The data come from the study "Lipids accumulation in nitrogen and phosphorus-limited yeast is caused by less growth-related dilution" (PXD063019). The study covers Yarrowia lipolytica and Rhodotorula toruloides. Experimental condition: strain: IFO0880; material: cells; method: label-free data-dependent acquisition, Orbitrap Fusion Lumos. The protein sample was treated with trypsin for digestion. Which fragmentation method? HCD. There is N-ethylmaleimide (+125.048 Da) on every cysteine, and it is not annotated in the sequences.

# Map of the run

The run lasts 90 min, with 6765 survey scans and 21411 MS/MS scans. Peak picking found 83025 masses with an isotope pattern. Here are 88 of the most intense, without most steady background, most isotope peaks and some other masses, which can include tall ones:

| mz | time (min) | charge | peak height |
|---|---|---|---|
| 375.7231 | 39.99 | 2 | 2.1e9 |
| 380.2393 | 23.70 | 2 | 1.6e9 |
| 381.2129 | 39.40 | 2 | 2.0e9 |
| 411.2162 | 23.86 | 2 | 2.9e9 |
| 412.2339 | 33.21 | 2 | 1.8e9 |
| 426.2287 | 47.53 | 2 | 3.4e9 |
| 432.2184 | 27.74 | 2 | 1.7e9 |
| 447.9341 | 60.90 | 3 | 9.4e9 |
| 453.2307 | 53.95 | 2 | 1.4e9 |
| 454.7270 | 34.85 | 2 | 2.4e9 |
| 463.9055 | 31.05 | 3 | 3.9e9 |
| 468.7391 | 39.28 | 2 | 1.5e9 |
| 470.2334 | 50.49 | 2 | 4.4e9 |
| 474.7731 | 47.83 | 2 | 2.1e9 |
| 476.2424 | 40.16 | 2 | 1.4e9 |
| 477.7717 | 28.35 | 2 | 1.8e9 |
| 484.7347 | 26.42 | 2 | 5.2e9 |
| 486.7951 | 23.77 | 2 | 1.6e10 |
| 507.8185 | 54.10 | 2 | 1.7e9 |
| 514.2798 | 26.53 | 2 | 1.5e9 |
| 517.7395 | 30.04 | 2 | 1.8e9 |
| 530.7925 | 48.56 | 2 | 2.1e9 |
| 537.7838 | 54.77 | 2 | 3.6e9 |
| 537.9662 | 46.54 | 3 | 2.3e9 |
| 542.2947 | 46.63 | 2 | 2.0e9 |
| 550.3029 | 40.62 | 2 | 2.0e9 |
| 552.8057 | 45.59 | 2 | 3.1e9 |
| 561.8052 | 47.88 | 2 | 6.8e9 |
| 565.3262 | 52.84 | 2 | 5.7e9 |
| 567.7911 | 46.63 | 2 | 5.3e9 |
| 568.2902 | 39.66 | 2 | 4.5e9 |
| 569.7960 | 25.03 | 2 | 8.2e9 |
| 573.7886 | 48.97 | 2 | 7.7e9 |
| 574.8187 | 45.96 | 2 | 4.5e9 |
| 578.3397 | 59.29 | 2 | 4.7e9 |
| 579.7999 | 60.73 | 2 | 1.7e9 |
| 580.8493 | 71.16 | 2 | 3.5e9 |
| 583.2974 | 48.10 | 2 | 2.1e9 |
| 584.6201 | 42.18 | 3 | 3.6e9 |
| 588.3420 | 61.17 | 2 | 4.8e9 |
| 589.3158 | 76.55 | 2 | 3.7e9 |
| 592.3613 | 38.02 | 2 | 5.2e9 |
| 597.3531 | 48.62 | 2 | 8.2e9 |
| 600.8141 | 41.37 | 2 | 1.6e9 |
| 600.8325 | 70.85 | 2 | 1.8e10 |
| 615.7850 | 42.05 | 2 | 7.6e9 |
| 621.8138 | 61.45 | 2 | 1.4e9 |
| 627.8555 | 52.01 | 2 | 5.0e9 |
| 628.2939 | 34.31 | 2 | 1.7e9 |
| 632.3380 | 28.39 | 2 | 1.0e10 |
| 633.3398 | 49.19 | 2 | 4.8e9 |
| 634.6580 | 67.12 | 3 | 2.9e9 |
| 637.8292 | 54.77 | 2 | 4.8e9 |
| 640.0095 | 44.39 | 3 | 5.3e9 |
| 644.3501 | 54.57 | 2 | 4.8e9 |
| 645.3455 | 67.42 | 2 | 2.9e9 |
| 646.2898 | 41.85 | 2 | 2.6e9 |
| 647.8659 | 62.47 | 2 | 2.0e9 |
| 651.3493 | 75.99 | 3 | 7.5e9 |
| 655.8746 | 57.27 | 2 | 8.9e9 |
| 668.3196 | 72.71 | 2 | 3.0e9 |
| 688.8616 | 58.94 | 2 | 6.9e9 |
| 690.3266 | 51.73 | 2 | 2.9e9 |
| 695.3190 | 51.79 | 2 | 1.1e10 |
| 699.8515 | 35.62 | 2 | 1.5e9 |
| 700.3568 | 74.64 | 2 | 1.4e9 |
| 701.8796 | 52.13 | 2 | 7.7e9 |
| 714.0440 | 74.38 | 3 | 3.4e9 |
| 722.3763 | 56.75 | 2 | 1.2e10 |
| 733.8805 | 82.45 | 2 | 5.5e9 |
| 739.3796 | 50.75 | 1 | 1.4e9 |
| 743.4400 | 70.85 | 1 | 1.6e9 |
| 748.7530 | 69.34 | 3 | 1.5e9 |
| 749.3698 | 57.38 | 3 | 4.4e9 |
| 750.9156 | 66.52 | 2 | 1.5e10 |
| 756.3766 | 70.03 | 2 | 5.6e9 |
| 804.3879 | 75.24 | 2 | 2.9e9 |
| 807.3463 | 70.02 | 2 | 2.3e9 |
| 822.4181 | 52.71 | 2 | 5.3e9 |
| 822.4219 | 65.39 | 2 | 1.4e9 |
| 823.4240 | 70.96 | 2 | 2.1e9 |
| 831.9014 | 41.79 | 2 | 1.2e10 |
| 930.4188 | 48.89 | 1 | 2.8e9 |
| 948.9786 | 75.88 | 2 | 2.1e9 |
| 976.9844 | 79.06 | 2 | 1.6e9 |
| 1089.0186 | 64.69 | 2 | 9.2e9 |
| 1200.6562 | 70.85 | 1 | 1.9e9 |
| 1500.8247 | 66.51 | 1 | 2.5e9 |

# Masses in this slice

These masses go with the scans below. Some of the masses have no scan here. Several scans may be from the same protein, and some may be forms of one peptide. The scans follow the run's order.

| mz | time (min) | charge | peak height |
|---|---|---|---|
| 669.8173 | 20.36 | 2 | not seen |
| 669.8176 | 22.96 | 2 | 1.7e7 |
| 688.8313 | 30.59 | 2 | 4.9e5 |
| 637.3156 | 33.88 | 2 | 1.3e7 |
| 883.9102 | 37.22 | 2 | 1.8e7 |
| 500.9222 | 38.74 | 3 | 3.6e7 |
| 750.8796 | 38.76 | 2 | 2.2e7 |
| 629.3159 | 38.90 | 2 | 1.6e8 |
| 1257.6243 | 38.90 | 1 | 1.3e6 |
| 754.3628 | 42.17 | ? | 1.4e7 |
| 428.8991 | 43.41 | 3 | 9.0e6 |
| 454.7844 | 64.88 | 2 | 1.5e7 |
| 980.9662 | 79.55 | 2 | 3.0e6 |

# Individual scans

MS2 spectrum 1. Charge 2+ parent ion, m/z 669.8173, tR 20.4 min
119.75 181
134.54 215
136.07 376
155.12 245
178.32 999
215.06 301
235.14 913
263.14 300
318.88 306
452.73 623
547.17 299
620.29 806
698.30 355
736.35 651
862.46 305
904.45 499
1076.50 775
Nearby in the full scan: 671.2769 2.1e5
Top candidate: VYDGPAGSAASTSR
Reliability: 90%
Protein: BY PROTMAP: gi|647394599|emb|CDR35830.1| RHTO0S01e08042g1_1 [Rhodosporidium toruloides] (FGENESH: predicted gene_10.5, A0A0K3CKV0)
Assigned peaks:
ion	m/z
y8	736.35
y10	904.45
y10++	452.73
y12	1076.50
y13++	620.29
b2	263.14
a2	235.14
Y immonium	136.07

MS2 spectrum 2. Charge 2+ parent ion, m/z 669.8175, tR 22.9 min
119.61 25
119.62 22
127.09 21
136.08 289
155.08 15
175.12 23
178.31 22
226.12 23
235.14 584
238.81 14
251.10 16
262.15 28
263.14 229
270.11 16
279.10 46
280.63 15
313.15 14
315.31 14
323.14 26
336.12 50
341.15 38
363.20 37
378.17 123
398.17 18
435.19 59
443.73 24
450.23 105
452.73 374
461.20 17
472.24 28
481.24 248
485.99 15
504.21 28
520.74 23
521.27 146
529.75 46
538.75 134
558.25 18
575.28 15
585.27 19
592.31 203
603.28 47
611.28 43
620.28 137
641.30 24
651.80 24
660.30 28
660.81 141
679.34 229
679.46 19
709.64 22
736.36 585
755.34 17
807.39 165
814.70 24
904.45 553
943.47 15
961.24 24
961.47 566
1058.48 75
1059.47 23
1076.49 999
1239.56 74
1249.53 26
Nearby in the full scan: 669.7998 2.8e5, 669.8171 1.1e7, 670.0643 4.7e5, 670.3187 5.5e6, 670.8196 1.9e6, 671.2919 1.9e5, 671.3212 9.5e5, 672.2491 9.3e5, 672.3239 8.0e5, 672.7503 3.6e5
The same precursor as scan 1, but 3 min later. The peaks in common include scan 1's b2, y8, y10, y10++, y12 and y13++.
Top candidate: VYDGPAGSAASTSR
Reliability: 99%
Protein: BY PROTMAP: gi|647394599|emb|CDR35830.1| RHTO0S01e08042g1_1 [Rhodosporidium toruloides] (FGENESH: predicted gene_10.5, A0A0K3CKV0)
Assigned peaks:
ion	m/z
y1	175.12
y2	262.15
y3	363.20
y4	450.23
y5	521.27
y6	592.31
y7	679.34
y8	736.36
y9	807.39
y10	904.45
y10++	452.73
y11	961.47
y11++	481.24
y12	1076.49
y12++	538.75
y13	1239.56
y13++	620.28
b2	263.14
b3	378.17
b4	435.19
b6	603.28
b7	660.30
y6-NH3	575.28
y10-H2O++	443.73
y11-H2O++	472.24
y12-H2O	1058.48
y12-H2O++	529.75
y13-H2O++	611.28
b6-H2O	585.27
b12-H2O	1059.47
a2	235.14
precursor-H2O++	660.81
int(GP-CO)	127.09
int(GP)	155.08
int(GPA)	226.12
int(YD-CO)	251.10
int(DGP)	270.11
int(YD)	279.10
int(YDG)	336.12
int(DGPA)	341.15
Y immonium	136.08

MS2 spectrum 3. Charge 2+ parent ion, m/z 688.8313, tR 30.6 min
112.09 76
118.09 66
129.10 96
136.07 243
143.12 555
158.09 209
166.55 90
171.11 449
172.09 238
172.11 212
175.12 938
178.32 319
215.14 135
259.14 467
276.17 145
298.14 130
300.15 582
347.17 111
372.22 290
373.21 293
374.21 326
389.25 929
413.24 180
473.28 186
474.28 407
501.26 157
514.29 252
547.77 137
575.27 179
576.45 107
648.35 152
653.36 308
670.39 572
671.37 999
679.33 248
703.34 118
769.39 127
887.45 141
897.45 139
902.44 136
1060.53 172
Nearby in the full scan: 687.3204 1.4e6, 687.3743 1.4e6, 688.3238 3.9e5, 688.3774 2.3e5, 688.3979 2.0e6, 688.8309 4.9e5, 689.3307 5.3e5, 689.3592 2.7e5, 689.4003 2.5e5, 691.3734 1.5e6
Top candidate: unassigned

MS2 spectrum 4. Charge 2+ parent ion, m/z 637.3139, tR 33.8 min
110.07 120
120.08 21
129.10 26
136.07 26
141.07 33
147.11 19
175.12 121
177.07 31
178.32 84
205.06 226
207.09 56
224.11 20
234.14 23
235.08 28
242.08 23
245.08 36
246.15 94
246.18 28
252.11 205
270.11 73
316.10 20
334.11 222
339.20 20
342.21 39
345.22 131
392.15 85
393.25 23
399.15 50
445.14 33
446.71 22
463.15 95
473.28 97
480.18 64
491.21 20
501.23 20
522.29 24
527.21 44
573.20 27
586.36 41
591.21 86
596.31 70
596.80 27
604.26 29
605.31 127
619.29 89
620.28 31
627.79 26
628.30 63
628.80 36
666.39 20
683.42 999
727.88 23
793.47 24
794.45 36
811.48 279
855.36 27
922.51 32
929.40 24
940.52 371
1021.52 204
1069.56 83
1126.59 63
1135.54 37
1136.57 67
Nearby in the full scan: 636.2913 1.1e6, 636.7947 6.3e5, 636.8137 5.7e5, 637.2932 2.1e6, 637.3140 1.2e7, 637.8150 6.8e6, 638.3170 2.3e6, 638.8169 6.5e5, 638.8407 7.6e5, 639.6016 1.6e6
Top candidate: M(ox)GEEQPLQVAR
Reliability: 99%
Protein: 26S proteasome regulatory subunit 7 homolog (AAT19DRAFT_15192, A0A2T0A6J9)
Assigned peaks:
ion	m/z
y1	175.12
y2	246.15
y3	345.22
y4	473.28
y5	586.36
y6	683.42
y6++	342.21
y7	811.48
y8	940.52
y9	1069.56
y10	1126.59
b2	205.06
b3	334.11
b4	463.15
b5	591.21
b8	929.40
y6-NH3	666.39
y7-NH3	794.45
y8-H2O	922.51
b2-CH4SO	141.07
b3-CH4SO	270.11
b3-H2O	316.10
b4-CH4SO	399.15
b4-H2O	445.14
b5-CH4SO	527.21
b5-H2O	573.20
a2	177.07
precursor-CH4SO++	605.31
precursor-H2O++	628.30
precursor-NH3++	628.80
int(QPL)	339.20

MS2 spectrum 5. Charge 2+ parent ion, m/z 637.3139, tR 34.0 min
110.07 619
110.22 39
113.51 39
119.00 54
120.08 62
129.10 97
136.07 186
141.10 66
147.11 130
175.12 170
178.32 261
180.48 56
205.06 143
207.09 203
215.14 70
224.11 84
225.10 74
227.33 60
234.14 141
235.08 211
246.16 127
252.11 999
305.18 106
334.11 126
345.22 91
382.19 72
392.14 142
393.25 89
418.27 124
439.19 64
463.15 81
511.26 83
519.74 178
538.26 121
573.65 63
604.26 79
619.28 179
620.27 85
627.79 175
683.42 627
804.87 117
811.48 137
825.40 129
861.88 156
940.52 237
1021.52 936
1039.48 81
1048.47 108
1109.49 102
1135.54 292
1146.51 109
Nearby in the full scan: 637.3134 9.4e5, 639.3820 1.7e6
The same precursor as scan 4 and at about the same time. The peaks in common include scan 4's b3, b4, y1, y2, y3, y6, y7 and y8.
Top candidate: M(ox)GEEQPLQVAR
Reliability: 99%
Protein: 26S proteasome regulatory subunit 7 homolog (AAT19DRAFT_15192, A0A2T0A6J9)
Assigned peaks:
ion	m/z
y1	175.12
y2	246.16
y3	345.22
y6	683.42
y7	811.48
y8	940.52
b2	205.06
b3	334.11
b4	463.15

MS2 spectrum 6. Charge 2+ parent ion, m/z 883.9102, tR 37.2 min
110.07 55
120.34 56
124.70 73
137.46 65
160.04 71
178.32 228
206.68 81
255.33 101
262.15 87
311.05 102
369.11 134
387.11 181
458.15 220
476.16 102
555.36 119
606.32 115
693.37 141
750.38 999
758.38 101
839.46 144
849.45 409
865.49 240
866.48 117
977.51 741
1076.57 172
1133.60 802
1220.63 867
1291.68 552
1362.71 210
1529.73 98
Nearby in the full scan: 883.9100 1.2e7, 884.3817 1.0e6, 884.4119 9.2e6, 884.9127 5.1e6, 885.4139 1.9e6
Top candidate: DDSSAASGVQVGSSSGLSR
Reliability: 99%
Protein: BY PROTMAP: gi|647394599|emb|CDR35830.1| RHTO0S01e08042g1_1 [Rhodosporidium toruloides] (FGENESH: predicted gene_10.5, A0A0K3CKV0)
Assigned peaks:
ion	m/z
y2	262.15
y6	606.32
y7	693.37
y8	750.38
y9	849.45
y10	977.51
y11	1076.57
y12	1133.60
y13	1220.63
y14	1291.68
y15	1362.71
b5	476.16
b4-H2O	387.11
b5-H2O	458.15

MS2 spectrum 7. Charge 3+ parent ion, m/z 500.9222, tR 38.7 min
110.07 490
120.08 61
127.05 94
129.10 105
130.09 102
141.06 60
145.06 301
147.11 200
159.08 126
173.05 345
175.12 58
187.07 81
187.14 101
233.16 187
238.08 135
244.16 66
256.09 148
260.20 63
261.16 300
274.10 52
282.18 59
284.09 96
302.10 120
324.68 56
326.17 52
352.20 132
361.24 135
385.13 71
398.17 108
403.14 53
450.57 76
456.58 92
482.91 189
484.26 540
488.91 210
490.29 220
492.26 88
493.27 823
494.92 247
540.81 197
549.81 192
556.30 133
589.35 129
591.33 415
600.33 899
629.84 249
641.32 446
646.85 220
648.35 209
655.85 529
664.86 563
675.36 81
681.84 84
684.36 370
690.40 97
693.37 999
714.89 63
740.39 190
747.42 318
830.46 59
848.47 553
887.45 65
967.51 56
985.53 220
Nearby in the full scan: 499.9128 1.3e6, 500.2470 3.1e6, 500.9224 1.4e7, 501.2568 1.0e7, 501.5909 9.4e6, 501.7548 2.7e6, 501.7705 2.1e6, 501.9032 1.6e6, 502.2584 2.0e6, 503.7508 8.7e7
Top candidate: N(deam)GETIHTGTVETLK
Reliability: 99%
Protein: Tr-type G domain-containing protein (AAT19DRAFT_13326, A0A2T0AE85)
Assigned peaks:
ion	m/z
y1	147.11
y2	260.20
y3	361.24
y4	490.29
y5	589.35
y6	690.40
y7	747.42
y8	848.47
y9	985.53
y9++	493.27
y10++	549.81
y11++	600.33
y12++	664.86
y13++	693.37
b2	173.05
b3	302.10
b4	403.14
y1-H2O	129.10
y1-NH3	130.09
y8-H2O	830.46
y9-H2O	967.51
y9-H2O++	484.26
y10-H2O++	540.81
y11-H2O++	591.33
y12-H2O++	655.85
y13-H2O++	684.36
b3-H2O	284.09
b4-H2O	385.13
a2	145.06
a3	274.10
precursor-H2O+++	494.92
int(TG-H2O)	141.06
int(TG)	159.08
int(GE)	187.07
int(TIH)	352.20
H immonium	110.07

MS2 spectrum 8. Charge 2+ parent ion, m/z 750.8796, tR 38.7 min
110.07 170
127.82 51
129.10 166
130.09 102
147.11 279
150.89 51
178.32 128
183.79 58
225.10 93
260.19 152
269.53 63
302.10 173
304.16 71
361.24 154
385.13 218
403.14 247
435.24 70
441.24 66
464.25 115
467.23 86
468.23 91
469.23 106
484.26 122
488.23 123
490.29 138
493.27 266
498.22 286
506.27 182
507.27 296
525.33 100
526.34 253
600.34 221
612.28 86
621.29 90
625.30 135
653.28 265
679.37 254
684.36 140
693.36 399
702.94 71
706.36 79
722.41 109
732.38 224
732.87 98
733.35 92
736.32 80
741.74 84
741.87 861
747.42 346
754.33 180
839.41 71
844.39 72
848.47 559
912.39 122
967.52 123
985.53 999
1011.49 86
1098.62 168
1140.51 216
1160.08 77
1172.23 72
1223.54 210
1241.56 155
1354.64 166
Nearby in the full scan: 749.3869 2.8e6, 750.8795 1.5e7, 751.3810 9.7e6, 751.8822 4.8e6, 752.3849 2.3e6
The same neutral mass as scan 7, in a different charge state and at about the same time. Recurring here: scan 7's y3, y4, y7, y8, y9, y9++, y11++ and y13++.
Top candidate: N(deam)GETIHTGTVETLK
Reliability: 99%
Protein: Tr-type G domain-containing protein (AAT19DRAFT_13326, A0A2T0AE85)
Assigned peaks:
ion	m/z
y1	147.11
y2	260.19
y3	361.24
y4	490.29
y7	747.42
y8	848.47
y9	985.53
y9++	493.27
y10	1098.62
y11++	600.34
y13++	693.36
b3	302.10
b4	403.14
b6	653.28
b7	754.33
b9	912.39
b10	1011.49
b11	1140.51
b12	1241.56
b12++	621.29
b13	1354.64
y1-H2O	129.10
y1-NH3	130.09
y9-H2O	967.52
y9-H2O++	484.26
y13-H2O++	684.36
b4-H2O	385.13
b5-H2O	498.22
b7-H2O	736.32
b12-H2O	1223.54
b12-H2O++	612.28
precursor-H2O++	741.87
H immonium	110.07

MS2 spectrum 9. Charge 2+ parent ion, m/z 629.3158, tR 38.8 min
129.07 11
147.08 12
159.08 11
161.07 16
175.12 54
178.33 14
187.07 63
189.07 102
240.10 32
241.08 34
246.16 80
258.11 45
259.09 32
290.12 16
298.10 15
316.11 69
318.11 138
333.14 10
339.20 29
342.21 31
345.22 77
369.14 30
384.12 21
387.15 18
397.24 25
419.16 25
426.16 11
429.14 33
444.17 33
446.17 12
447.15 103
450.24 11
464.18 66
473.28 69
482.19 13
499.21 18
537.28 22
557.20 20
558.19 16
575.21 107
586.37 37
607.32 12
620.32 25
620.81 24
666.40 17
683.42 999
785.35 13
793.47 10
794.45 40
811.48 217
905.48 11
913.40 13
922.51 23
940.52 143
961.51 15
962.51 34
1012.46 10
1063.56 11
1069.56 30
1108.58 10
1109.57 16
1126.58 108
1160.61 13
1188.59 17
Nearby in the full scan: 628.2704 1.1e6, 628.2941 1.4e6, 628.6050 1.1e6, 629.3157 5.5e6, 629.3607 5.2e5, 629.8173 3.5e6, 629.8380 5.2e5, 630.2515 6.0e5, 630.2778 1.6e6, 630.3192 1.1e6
Compared with scan 4, the neutral mass is about 16.00 Da lighter. The peaks in common include scan 4's y4, y5, y6, y6++, y7, y8, y9 and y10. Shifted by that mass: scan 4's b2 to 189.07, b3 to 318.11, b4 to 447.15, b5 to 575.21, b8 to 913.40.
Top candidate: MGEEQPLQVAR
Reliability: 99%
Protein: 26S proteasome regulatory subunit 7 homolog (AAT19DRAFT_15192, A0A2T0A6J9)
Assigned peaks:
ion	m/z
y1	175.12
y2	246.16
y3	345.22
y4	473.28
y5	586.37
y6	683.42
y6++	342.21
y7	811.48
y8	940.52
y9	1069.56
y10	1126.58
b2	189.07
b3	318.11
b4	447.15
b5	575.21
b7	785.35
b8	913.40
y6-NH3	666.40
y7-NH3	794.45
y8-H2O	922.51
y10-H2O	1108.58
b4-H2O	429.14
b5-H2O	557.20
a2	161.07
a3	290.12
a4	419.16
precursor-H2O++	620.32
precursor-NH3++	620.81
int(GE-CO)	159.08
int(GE)	187.07
int(EQ-H2O)	240.10
int(EE-H2O)	241.08
int(EQ)	258.11
int(EE)	259.09
int(GEE-H2O)	298.10
int(GEE)	316.11
int(QPL)	339.20
int(EEQ-H2O)	369.14
int(EEQ)	387.15
int(GEEQ)	444.17

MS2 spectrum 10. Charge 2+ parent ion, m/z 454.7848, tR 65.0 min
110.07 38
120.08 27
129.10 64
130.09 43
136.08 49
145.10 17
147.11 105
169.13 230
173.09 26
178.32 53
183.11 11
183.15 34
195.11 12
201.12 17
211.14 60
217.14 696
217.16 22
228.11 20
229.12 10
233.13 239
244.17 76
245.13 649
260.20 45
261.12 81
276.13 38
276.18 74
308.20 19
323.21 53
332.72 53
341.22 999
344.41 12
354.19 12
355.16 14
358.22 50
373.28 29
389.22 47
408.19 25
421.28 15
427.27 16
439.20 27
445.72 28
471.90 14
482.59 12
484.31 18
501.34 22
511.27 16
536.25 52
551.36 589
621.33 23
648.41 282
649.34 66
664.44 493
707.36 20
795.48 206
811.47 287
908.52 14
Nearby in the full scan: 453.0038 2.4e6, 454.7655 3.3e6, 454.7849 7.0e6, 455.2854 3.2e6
Top candidate: IMIPLPPK
Reliability: 99%
Protein: 26S proteasome regulatory subunit 7 homolog (AAT19DRAFT_15192, A0A2T0A6J9)
Assigned peaks:
ion	m/z
y1	147.11
y2	244.17
y3	341.22
y5	551.36
y5++	276.18
y6	664.44
y6++	332.72
y7	795.48
b2	245.13
b3	358.22
y1-H2O	129.10
y1-NH3	130.09
y3-H2O	323.21
a2	217.14
int(IP-CO)	183.15
int(PP)	195.11
int(IP)	211.14
int(PLP)	308.20
int(IPLP)	421.28

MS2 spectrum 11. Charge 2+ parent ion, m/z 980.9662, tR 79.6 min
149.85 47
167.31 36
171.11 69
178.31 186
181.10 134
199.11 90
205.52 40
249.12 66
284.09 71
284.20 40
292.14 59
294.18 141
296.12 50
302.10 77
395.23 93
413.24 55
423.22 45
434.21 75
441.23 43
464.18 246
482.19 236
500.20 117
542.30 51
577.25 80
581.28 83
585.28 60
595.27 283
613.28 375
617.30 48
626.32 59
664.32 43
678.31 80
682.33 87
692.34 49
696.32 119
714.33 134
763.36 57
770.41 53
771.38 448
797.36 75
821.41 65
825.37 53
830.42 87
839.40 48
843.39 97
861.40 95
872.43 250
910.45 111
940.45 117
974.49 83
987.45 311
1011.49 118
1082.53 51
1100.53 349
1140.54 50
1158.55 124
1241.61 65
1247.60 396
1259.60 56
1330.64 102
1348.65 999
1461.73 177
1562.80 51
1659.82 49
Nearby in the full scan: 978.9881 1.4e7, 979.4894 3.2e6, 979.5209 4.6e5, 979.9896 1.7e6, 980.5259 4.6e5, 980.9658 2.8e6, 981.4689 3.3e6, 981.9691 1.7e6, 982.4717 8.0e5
Top candidate: EGDPTITFLDTPGHAAFTA
Reliability: 99%
Protein: Tr-type G domain-containing protein (AAT19DRAFT_13326, A0A2T0AE85)
Assigned peaks:
ion	m/z
y6	617.30
y8	771.38
y9	872.43
y10	987.45
y11	1100.53
y12	1247.60
y13	1348.65
y14	1461.73
y16	1659.82
y16++	830.42
b3	302.10
b5	500.20
b6	613.28
b7	714.33
b8	861.40
b9	974.49
y11-H2O	1082.53
y13-H2O	1330.64
y16-H2O++	821.41
b3-H2O	284.09
b5-H2O	482.19
b6-H2O	595.27
b7-H2O	696.32
b8-H2O	843.39
a6	585.28
int(PT-CO)	171.11
int(PT-H2O)	181.10
int(PT)	199.11
int(TF)	249.12
int(PGH)	292.14
int(PTIT)	413.24
int(PGHAA)	434.21
int(PGHAAF)	581.28

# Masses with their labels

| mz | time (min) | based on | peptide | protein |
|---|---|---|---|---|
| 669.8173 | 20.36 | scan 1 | VYDGPAGSAASTSR | BY PROTMAP: gi|647394599|emb|CDR35830.1| RHTO0S01e08042g1_1 [Rhodosporidium toruloides] (A0A0K3CKV0) |
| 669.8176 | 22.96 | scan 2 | VYDGPAGSAASTSR | BY PROTMAP: gi|647394599|emb|CDR35830.1| RHTO0S01e08042g1_1 [Rhodosporidium toruloides] (A0A0K3CKV0) |
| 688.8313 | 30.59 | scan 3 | unassigned | - |
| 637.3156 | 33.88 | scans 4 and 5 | M(ox)GEEQPLQVAR | 26S proteasome regulatory subunit 7 homolog (A0A2T0A6J9) |
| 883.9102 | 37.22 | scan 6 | DDSSAASGVQVGSSSGLSR | BY PROTMAP: gi|647394599|emb|CDR35830.1| RHTO0S01e08042g1_1 [Rhodosporidium toruloides] (A0A0K3CKV0) |
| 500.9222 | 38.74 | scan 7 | N(deam)GETIHTGTVETLK | Tr-type G domain-containing protein (A0A2T0AE85) |
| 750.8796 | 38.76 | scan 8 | N(deam)GETIHTGTVETLK | Tr-type G domain-containing protein (A0A2T0AE85) |
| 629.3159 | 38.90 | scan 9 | MGEEQPLQVAR | 26S proteasome regulatory subunit 7 homolog (A0A2T0A6J9) |
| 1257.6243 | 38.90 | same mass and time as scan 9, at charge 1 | MGEEQPLQVAR | 26S proteasome regulatory subunit 7 homolog (A0A2T0A6J9) |
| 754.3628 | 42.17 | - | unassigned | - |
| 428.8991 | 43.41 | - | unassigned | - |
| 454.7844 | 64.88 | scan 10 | IMIPLPPK | 26S proteasome regulatory subunit 7 homolog (A0A2T0A6J9) |
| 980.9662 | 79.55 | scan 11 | EGDPTITFLDTPGHAAFTA | Tr-type G domain-containing protein (A0A2T0AE85) |

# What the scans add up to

- Scans 1, 2 and 6: 2 peptides of BY PROTMAP: gi|647394599|emb|CDR35830.1| RHTO0S01e08042g1_1 [Rhodosporidium toruloides] (FGENESH: predicted gene_10.5, A0A0K3CKV0). These scans cover residues 55-68 and 194-212 of its 601 residues.
- Scans 4, 5, 9 and 10: 2 peptides of 26S proteasome regulatory subunit 7 homolog (AAT19DRAFT_15192, A0A2T0A6J9). These scans cover residues 87-97 and 165-172 of its 449 residues.
- Scans 7, 8 and 11: 2 peptides of Tr-type G domain-containing protein (AAT19DRAFT_13326, A0A2T0AE85). These scans cover residues 467-485 and 909-922 of its 965 residues.